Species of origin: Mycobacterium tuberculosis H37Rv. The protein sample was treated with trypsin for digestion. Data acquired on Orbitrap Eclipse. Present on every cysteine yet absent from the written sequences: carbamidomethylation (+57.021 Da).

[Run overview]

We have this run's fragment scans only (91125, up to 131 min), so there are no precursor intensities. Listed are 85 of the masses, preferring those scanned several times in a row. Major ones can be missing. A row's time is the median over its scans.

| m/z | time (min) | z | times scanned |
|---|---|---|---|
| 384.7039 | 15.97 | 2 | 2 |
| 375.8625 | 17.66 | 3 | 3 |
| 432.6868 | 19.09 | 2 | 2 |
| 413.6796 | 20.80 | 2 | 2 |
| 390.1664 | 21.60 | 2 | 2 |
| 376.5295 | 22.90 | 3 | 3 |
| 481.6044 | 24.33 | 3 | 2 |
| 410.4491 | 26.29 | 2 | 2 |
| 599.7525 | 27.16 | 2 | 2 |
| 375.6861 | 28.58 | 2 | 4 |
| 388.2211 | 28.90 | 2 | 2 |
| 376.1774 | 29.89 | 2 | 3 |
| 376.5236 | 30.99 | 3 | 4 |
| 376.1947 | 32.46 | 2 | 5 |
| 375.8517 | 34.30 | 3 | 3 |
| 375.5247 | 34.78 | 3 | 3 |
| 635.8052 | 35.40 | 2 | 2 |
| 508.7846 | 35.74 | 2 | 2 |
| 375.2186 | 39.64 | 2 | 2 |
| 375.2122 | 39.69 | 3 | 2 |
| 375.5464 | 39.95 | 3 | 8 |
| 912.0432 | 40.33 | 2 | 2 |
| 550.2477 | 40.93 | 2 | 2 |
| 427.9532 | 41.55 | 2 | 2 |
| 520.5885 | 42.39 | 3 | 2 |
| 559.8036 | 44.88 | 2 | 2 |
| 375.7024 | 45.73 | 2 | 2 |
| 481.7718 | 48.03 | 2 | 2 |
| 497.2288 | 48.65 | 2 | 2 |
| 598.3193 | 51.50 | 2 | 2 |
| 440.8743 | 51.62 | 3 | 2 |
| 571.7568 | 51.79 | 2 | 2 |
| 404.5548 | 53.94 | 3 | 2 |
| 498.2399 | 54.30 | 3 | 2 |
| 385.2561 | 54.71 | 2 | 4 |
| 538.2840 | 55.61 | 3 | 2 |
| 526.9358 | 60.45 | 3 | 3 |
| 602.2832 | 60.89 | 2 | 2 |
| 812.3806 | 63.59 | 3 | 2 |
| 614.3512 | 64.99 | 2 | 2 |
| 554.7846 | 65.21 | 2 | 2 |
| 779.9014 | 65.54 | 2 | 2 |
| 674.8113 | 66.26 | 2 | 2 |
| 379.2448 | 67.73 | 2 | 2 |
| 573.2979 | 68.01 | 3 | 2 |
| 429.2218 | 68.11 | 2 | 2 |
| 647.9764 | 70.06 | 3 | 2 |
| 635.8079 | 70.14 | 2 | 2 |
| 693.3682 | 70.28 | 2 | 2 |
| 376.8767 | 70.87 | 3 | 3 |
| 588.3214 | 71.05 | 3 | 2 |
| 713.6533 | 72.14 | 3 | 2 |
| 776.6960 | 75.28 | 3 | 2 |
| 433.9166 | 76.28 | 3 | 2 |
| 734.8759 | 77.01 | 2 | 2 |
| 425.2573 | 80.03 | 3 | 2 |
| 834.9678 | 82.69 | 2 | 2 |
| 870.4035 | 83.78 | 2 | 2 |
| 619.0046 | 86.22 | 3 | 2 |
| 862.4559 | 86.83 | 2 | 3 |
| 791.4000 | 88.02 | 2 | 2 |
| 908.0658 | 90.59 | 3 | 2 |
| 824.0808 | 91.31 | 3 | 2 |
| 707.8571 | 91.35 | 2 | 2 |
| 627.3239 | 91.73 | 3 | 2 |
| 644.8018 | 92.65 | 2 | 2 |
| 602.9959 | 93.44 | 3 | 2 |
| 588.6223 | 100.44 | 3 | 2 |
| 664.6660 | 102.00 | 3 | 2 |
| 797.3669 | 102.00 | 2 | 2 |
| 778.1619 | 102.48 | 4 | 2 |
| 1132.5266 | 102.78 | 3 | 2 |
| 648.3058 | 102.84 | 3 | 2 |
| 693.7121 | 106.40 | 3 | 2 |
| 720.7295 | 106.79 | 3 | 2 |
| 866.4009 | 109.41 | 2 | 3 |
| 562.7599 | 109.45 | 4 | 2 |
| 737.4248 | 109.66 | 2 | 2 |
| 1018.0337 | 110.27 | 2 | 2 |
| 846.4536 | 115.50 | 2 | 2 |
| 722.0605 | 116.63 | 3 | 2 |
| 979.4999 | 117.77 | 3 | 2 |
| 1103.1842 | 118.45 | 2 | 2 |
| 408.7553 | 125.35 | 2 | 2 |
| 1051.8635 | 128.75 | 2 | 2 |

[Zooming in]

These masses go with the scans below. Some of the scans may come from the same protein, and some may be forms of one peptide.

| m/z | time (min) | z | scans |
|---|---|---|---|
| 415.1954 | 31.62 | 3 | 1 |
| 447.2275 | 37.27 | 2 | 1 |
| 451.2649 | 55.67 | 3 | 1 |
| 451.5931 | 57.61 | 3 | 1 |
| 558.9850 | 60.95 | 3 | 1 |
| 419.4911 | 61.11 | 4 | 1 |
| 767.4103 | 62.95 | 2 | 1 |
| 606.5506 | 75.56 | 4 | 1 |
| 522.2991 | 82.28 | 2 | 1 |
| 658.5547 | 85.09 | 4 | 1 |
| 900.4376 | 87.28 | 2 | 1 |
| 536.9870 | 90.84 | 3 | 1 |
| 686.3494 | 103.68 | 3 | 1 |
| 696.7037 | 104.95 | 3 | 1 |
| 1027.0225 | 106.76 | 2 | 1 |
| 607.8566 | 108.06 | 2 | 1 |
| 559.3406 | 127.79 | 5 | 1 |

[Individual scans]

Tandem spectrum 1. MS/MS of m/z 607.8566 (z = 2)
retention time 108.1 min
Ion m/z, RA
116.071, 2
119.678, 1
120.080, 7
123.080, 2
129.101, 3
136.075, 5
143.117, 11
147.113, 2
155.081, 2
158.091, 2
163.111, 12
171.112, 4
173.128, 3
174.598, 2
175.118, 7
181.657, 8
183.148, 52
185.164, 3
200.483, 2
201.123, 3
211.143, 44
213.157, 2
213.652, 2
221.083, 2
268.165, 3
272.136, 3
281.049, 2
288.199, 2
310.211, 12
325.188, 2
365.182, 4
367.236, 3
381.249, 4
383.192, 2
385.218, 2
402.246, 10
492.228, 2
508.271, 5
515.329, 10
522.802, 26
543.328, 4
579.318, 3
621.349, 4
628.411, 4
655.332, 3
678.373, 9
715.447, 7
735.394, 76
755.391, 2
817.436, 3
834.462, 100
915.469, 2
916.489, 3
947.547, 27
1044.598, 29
Hits:
1. AVPLVGGLWFR (confidence 99%)
Peaks accounted for:
120.080	imm F
143.117	a2
158.091	y1-NH3
171.112	b2
175.118	y1
183.148	int(PL-CO)
211.143	int(PL)
268.165	b3
310.211	int(VPL)
367.236	int(PLVG)
381.249	b4
508.271	y3
522.802	y9++
621.349	y4
678.373	y5
735.394	y6
817.436	y7-NH3
834.462	y7
947.547	y8
1044.598	y9

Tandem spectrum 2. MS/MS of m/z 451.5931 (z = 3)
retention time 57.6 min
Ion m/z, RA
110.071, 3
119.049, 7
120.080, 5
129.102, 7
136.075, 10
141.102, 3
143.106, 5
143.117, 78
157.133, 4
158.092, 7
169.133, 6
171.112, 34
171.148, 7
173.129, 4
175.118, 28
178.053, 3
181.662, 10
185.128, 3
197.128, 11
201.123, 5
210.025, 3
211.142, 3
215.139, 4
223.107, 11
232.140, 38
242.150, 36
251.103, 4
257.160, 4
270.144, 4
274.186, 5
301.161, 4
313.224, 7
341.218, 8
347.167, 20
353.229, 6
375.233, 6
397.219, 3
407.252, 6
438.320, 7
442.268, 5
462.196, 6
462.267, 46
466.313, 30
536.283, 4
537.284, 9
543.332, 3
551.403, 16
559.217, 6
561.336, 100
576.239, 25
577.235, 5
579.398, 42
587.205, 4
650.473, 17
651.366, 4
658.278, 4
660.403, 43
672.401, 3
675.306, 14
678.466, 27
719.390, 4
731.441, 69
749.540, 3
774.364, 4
Hits:
1. RPVIIVVNDN(+0.98)GR (confidence 99%)
Peaks accounted for:
158.092	y1-NH3
175.118	y1
232.140	y2
347.167	y3
353.229	b3
438.320	a4
462.196	y4
466.313	b4
551.403	a5
576.239	y5
579.398	b5
650.473	a6
658.278	y6-NH3
675.306	y6
678.466	b6

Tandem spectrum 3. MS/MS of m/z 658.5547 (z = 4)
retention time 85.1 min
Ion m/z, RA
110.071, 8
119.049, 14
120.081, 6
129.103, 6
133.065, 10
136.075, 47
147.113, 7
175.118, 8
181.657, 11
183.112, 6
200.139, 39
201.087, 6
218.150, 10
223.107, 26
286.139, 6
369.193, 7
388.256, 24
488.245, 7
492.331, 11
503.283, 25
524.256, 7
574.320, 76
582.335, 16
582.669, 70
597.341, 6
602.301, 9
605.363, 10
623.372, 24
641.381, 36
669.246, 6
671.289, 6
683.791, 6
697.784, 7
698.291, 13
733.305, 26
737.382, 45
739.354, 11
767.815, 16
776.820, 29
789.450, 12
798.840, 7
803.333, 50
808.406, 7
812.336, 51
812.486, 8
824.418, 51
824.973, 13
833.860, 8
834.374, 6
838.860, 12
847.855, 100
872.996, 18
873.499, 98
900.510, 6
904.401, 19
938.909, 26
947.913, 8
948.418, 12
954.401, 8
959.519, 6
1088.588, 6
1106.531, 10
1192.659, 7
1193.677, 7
Hits:
1. AESEHDWVESSHASAALSYADGLAK (confidence 99%)
Peaks accounted for:
110.071	imm H
129.103	y1-H2O
136.075	imm Y
147.113	y1
200.139	y2-H2O
201.087	b2
218.150	y2
286.139	int(DGL)
369.193	y7++
388.256	y4
503.283	y5
574.320	y6
669.246	b6
697.784	b12++
733.305	b13++
737.382	y7
767.815	b14-H2O++
776.820	b14++
803.333	b15-H2O++
812.336	b15++
824.418	y8
847.855	b16++
904.401	b17++
938.909	b18-H2O++
947.913	b18++
948.418	b18++ M+1
954.401	b8

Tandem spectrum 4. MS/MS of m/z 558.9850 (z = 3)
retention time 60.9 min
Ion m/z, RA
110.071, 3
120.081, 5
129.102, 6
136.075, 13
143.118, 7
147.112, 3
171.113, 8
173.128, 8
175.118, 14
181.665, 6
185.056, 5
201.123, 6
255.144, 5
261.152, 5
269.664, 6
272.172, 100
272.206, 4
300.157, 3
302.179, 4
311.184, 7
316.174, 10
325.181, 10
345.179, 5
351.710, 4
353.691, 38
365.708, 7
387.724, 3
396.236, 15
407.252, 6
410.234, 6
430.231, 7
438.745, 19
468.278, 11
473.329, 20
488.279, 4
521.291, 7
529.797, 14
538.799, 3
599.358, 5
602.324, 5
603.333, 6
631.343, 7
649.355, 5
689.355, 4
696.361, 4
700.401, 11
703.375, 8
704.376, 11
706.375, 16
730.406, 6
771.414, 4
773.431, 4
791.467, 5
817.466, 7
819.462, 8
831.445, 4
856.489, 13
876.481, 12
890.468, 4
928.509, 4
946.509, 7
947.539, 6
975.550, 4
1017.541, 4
Hits:
1. RLHNQGIGVTVIDPR (confidence 99%)
Peaks accounted for:
110.071	imm H
143.118	int(GI-CO)
171.113	int(GI)
173.128	int(VT-CO)
175.118	y1
201.123	int(VT)
255.144	y2-NH3
261.152	b4++
272.172	y2
316.174	b5-H2O++
325.181	b5++
345.179	b6-NH3++
353.691	b6++
407.252	b3
410.234	b7++
430.231	b8-NH3++
438.745	b8++
488.279	b9++
521.291	b4
529.797	b10-H2O++
538.799	b10++
599.358	y5
631.343	b5-H2O
649.355	b5
689.355	b6-NH3
700.401	y6
703.375	y13++
706.375	b6
791.467	a7
819.462	b7
856.489	y8
876.481	b8
975.550	b9

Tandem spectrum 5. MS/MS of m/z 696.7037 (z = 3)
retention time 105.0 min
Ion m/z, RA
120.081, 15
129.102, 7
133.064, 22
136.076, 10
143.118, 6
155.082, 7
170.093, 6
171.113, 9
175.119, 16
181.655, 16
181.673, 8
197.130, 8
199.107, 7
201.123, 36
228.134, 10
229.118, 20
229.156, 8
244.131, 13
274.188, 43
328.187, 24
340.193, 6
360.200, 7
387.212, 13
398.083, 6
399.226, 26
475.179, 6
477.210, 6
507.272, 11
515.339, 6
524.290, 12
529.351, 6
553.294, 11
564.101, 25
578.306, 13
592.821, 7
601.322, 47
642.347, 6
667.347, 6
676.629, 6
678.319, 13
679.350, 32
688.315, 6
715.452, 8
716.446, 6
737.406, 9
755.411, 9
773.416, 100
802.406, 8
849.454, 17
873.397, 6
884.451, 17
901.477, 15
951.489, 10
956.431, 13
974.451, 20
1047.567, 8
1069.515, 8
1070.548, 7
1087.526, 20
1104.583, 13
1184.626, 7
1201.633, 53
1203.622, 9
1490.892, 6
Hits:
1. DIVAITAAMPGPTGLTAFGQR as its M+1 isotope (confidence 99%)
Peaks accounted for:
120.081	imm F
175.119	y1
201.123	a2
229.118	b2
244.131	int(TAA)
328.187	b3
360.200	y3
399.226	b4
507.272	y4
524.290	y10++
578.306	y5
601.322	y12++
679.350	y6
849.454	y8
1047.567	y10
1104.583	y11
1184.626	y12-NH3
1201.633	y12

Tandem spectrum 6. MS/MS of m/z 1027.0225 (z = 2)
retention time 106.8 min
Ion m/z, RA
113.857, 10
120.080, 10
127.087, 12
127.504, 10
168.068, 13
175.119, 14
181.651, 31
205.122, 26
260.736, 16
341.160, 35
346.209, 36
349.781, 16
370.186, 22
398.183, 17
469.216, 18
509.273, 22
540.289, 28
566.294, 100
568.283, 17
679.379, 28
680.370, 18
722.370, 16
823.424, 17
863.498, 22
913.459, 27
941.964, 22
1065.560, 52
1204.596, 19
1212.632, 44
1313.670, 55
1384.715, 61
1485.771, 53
Hits:
1. VAGPGWTATFSDALIGYAQK (confidence 99%)
Peaks accounted for:
120.080	imm F
341.160	int(PGW)
346.209	y3
398.183	int(GPGW)
509.273	y4
566.294	y5
568.283	b6
679.379	y6
722.370	b8-H2O
863.498	y8
913.459	y17++
941.964	y18++
1065.560	y10
1212.632	y11
1313.670	y12
1384.715	y13
1485.771	y14

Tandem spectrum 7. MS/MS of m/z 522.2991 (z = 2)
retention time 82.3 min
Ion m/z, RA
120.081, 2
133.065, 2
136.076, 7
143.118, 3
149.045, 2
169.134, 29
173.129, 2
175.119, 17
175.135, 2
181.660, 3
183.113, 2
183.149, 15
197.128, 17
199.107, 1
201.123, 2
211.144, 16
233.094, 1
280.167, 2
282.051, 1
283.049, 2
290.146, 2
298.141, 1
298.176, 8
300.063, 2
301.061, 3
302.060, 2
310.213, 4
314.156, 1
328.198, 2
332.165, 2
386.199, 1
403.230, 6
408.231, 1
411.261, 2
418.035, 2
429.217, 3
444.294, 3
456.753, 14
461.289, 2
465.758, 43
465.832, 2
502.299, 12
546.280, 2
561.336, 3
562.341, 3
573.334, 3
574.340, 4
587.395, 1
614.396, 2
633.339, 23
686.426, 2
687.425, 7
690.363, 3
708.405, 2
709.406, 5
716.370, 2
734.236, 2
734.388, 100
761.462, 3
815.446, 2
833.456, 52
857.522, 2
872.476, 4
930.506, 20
Hits:
1. LPVTMVLDR (confidence 99%)
Peaks accounted for:
169.134	int(PV-CO)
173.129	int(VT-CO)
175.119	y1
183.113	int(VT-H2O)
183.149	a2
197.128	int(PV)
201.123	int(VT)
211.144	b2
233.094	int(TM)
280.167	int(PVT-H2O)
290.146	y2
298.176	int(PVT)
310.213	b3
314.156	int(VTM-H2O)
332.165	int(VTM)
403.230	y3
408.231	y7-H2O++
411.261	b4
429.217	int(PVTM)
456.753	y8-H2O++
465.758	y8++
502.299	y4
633.339	y5
716.370	y6-H2O
734.388	y6
815.446	y7-H2O
833.456	y7
930.506	y8

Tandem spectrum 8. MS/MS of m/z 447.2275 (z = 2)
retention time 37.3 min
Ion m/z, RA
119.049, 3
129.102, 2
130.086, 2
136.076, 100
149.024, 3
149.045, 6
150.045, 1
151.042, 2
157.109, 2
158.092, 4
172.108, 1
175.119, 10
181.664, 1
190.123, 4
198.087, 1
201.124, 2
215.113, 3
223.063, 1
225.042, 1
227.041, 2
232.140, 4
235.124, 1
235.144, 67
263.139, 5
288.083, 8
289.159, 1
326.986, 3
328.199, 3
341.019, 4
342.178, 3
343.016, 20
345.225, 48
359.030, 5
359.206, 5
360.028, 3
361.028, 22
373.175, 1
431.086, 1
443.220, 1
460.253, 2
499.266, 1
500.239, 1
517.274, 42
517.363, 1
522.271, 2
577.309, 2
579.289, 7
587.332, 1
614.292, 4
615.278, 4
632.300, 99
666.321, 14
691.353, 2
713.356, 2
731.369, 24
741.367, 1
Hits:
1. GGLSGYPSR (confidence 99%)
Peaks accounted for:
136.076	imm Y
157.109	y1-H2O
158.092	y1-NH3
175.119	y1
201.124	int(LS)
342.178	y3-NH3
359.206	y3
522.271	y4
579.289	y5
614.292	b7-H2O
632.300	b7
666.321	y6
Probably co-isolated: YVDGDLGR, 2+, precursor 447.72. Ions: y2 232.140, b2 263.139, y3 345.225, y4 460.253, y5 517.274, y7 731.369

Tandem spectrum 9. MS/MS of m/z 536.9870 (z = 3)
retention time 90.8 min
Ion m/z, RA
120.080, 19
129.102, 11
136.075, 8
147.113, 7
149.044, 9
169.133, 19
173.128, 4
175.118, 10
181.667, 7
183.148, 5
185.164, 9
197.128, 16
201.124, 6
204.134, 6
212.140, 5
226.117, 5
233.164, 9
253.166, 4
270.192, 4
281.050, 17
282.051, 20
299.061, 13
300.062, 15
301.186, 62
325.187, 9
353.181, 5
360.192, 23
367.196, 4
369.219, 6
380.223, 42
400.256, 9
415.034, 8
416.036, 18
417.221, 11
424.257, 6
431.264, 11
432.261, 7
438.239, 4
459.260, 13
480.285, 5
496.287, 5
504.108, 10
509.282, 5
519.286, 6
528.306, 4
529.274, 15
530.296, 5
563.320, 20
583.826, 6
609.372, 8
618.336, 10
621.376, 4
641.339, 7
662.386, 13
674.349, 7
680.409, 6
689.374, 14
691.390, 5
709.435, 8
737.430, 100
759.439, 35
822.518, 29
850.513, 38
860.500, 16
Hits:
1. LRPELAGLPVYVPGK (confidence 99%)
Peaks accounted for:
129.102	y1-H2O
136.075	imm Y
147.113	y1
169.133	int(PV-CO)
175.118	b3-H2O++
197.128	int(PV)
204.134	y2
253.166	b2-NH3
270.192	b2
301.186	y3
360.192	int(PVY)
369.219	b7++
380.223	y7++
400.256	y4
459.260	int(PVYV)
496.287	b4
563.320	y5
609.372	b5
662.386	y6
680.409	b6
709.435	a7
737.430	b7
759.439	y7
822.518	a8
850.513	b8

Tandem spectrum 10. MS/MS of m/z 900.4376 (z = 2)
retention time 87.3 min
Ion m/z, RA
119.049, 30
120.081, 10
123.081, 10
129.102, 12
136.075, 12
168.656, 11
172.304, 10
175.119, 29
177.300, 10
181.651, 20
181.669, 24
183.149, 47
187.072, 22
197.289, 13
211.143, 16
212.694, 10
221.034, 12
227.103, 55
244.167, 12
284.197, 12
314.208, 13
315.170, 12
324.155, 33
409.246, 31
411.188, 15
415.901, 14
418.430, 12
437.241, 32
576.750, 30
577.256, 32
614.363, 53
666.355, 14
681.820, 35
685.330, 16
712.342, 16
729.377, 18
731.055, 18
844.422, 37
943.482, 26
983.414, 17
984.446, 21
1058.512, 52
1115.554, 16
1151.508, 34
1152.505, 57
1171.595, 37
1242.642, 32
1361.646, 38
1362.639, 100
Hits:
1. EELGEALDVDDGPTALR (confidence 99%)
Peaks accounted for:
175.119	y1
411.188	b4-H2O
614.363	y6
844.422	y8
943.482	y9
1058.512	y10
1171.595	y11
1242.642	y12

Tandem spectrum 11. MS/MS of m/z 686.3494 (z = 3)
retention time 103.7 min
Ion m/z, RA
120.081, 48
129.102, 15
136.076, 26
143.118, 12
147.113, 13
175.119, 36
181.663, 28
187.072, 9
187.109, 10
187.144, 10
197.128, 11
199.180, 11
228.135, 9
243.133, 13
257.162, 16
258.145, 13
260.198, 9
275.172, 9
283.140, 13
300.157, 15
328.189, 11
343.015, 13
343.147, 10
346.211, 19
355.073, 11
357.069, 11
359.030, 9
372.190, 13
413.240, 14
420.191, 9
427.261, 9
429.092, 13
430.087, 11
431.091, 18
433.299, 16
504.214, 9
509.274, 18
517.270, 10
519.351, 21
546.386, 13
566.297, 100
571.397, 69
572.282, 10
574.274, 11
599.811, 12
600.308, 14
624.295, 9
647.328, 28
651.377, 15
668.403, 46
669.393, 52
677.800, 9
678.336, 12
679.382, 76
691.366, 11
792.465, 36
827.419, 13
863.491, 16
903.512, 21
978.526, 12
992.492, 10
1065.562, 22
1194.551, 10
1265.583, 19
Compared with scan 6, this peptide measures about 4.00 Da heavier. The peaks in common include scan 6's y3, y4, y5, y6, y8 and y10. Moved by the same mass: that scan's b6 to 572.282.
Hits:
1. VAGPGW(+3.99)TATFSDALIGYAQK (confidence 85%)
Peaks accounted for:
120.081	imm F
129.102	y1-H2O
136.076	imm Y
143.118	a2
147.113	y1
187.072	int(DA)
228.135	b3
257.162	y2-H2O
258.145	y2-NH3
275.172	y2
283.140	int(AGPG)
300.157	int(DAL)
346.211	y3
413.240	int(DALI)
420.191	int(GW(+3.99)TA)
509.274	y4
566.297	y5
572.282	b6
679.382	y6
792.465	y7
827.419	b9-H2O
863.491	y8
978.526	y9
992.492	b10
1065.562	y10
1194.551	b12
1265.583	b13

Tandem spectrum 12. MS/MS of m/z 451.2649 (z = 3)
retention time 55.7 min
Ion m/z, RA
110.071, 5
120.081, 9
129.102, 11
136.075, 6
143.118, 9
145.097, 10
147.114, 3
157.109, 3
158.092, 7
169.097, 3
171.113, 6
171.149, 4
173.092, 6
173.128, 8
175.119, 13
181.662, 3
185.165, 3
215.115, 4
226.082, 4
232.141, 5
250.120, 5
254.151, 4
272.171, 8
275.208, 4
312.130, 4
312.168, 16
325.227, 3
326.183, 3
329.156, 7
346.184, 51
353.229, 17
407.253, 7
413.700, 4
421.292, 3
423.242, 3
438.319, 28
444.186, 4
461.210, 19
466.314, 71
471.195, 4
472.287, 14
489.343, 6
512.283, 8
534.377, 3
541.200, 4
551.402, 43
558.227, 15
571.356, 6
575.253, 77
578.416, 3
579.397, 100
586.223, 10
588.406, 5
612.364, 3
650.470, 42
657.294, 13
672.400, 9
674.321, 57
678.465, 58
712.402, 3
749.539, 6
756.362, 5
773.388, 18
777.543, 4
Compared with scan 2, this peptide measures about 0.98 Da lighter. The peaks in common include scan 2's b3, b4, b5, b6, y1 and y2. Shifted by that mass: scan 2's y3 to 346.184, y4 to 461.210, y5 to 575.253, y6 to 674.321.
Hits:
1. RPVIIVVNDNGR (confidence 99%)
Peaks accounted for:
157.109	y1-H2O
158.092	y1-NH3
175.119	y1
215.115	y2-NH3
232.141	y2
329.156	y3-NH3
346.184	y3
353.229	b3
438.319	a4
444.186	y4-NH3
461.210	y4
466.314	b4
551.402	a5
558.227	y5-NH3
575.253	y5
579.397	b5
650.470	a6
657.294	y6-NH3
674.321	y6
678.465	b6
756.362	y7-NH3
773.388	y7

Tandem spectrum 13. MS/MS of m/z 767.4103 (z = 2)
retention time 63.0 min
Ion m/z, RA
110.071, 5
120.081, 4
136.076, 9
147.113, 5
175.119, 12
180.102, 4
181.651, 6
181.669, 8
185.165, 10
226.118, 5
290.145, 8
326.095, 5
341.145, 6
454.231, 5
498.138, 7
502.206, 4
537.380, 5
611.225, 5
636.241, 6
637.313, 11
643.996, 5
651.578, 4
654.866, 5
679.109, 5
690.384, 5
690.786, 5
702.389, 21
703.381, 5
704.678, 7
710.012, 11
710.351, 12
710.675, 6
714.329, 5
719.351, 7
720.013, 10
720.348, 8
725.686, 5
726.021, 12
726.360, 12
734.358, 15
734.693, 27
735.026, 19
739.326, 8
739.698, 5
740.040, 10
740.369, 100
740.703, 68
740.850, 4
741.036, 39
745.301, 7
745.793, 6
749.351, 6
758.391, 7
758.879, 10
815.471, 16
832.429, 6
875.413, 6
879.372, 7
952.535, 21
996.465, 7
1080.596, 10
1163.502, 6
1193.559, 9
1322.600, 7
Hits:
1. GPADLQHLSQAQLR (confidence 99%)
Peaks accounted for:
110.071	imm H
175.119	y1
226.118	b3
341.145	b4
454.231	b5
654.866	y11++
690.384	y12++
702.389	y6
719.351	b7
758.391	p-H2O++
815.471	y7
832.429	b8
952.535	y8
1080.596	y9

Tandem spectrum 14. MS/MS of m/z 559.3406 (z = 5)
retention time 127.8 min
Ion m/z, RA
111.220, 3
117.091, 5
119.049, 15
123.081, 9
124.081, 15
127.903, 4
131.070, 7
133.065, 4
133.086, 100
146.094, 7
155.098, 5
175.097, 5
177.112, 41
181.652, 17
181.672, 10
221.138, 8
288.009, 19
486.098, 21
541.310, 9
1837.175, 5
Hits: unidentified

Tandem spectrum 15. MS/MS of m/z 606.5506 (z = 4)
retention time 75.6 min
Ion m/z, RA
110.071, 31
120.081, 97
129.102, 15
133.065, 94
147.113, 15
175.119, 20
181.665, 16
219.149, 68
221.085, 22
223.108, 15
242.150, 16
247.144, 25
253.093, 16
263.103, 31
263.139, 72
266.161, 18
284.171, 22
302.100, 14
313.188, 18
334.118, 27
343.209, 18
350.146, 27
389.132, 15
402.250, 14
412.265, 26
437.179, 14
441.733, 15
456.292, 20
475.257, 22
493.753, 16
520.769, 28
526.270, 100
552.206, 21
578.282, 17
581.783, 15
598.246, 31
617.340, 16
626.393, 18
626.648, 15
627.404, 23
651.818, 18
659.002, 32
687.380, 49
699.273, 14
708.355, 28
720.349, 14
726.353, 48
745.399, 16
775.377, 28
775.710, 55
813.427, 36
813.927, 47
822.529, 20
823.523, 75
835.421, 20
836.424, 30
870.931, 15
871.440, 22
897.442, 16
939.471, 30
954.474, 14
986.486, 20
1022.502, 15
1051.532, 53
Hits:
1. VFDSPHDPIIFDTGHQAYVHK (confidence 99%)
Peaks accounted for:
110.071	imm H
120.081	imm F
129.102	y1-H2O
147.113	y1
219.149	a2
247.144	b2
266.161	y2-H2O
284.171	y2
350.146	int(PHD)
437.179	int(DSPH)
441.733	y7++
520.769	y9++
578.282	y10++
581.783	y20++++
617.340	y5
626.648	y16+++
651.818	y11++
659.002	y17+++
708.355	y12++
726.353	y19+++
745.399	y6
775.377	y20+++
775.710	y20+++ M+1
813.427	y14++
813.927	y14++ M+1
870.931	y15++
871.440	y15++ M+1
939.471	y8

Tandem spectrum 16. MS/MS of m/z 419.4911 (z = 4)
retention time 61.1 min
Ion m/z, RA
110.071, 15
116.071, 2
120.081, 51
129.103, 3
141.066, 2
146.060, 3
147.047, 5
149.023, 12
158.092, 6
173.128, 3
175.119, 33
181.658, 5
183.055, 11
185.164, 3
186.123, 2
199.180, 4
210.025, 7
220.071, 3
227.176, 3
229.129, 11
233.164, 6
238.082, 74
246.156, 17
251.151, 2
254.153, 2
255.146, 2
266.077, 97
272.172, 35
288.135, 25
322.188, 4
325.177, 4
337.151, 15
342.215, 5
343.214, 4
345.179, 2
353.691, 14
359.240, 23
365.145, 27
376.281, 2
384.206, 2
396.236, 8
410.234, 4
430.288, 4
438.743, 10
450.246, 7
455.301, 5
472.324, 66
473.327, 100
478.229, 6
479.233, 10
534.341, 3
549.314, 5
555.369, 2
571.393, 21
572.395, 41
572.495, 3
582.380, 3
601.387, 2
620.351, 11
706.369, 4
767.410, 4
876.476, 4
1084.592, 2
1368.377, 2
The same neutral mass as scan 4, at another charge and at about the same time. Shared peaks include that scan's b5++, b6, b6++, b7++, b8, b8++, y1 and y2.
Hits:
1. RLHNQGIGVTVIDPR (confidence 90%)
Peaks accounted for:
110.071	imm H
158.092	y1-NH3
175.119	y1
255.146	y2-NH3
272.172	y2
325.177	b5++
345.179	b6-NH3++
353.691	b6++
410.234	b7++
438.743	b8++
706.369	b6
876.476	b8

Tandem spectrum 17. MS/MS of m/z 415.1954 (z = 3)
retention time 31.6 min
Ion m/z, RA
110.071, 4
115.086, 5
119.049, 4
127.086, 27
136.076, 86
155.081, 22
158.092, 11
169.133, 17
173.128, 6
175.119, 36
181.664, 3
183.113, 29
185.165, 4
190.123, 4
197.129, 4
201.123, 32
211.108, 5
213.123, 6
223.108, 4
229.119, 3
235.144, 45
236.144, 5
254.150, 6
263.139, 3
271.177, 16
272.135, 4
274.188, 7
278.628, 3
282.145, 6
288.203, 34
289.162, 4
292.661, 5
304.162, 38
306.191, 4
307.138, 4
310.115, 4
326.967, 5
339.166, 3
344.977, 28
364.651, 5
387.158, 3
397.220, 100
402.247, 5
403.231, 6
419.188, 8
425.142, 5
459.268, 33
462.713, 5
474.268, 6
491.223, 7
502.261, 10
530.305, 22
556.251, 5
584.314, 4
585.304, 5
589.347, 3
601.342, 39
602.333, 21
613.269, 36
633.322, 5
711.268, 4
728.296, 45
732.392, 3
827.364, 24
Hits:
1. YVGPVDGHDER (confidence 99%)
Peaks accounted for:
110.071	imm H
136.076	imm Y
158.092	y1-NH3
175.119	y1
235.144	a2
254.150	int(VGP)
263.139	b2
278.628	y4++
304.162	y2
307.138	y5++
310.115	int(DGH)
364.651	y6++
419.188	y3
425.142	int(DGHD)
462.713	y8++
491.223	y9++
556.251	y4
613.269	y5
711.268	y6-NH3
728.296	y6
827.364	y7

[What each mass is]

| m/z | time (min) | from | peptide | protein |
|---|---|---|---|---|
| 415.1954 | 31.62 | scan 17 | YVGPVDGHDER | dxs |
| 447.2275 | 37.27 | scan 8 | GGLSGYPSR | dxs |
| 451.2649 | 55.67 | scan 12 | RPVIIVVNDNGR | dxs |
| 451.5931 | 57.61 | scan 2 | RPVIIVVNDN(+0.98)GR | dxs |
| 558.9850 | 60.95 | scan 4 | RLHNQGIGVTVIDPR | dxs |
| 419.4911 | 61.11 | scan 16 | RLHNQGIGVTVIDPR | dxs |
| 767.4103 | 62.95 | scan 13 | GPADLQHLSQAQLR | dxs |
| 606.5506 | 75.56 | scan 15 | VFDSPHDPIIFDTGHQAYVHK | dxs |
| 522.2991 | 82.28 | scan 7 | LPVTMVLDR | dxs |
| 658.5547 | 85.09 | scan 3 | AESEHDWVESSHASAALSYADGLAK | dxs |
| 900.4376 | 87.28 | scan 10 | EELGEALDVDDGPTALR | dxs |
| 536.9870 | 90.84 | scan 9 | LRPELAGLPVYVPGK | pat |
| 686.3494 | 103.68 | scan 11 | VAGPGW(+3.99)TATFSDALIGYAQK | dxs |
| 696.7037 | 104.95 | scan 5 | DIVAITAAMPGPTGLTAFGQR as its M+1 isotope | dxs |
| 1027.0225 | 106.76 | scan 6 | VAGPGWTATFSDALIGYAQK | dxs |
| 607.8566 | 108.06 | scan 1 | AVPLVGGLWFR | dxs |
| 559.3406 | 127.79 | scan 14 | unknown | - |

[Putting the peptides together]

- Scans 1, 2, 3, 4, 5, 6, 7, 8, 10, 11, 12, 13, 15, 16 and 17: 12 peptides of 1-deoxy-D-xylulose-5-phosphate synthase (dxs, P9WNS3). These scans cover residues 7-20, 57-77, 93-126, 164-175, 210-220, 246-256, 311-330, 333-353, 407-415, 454-470 and 521-535 of its 638 residues.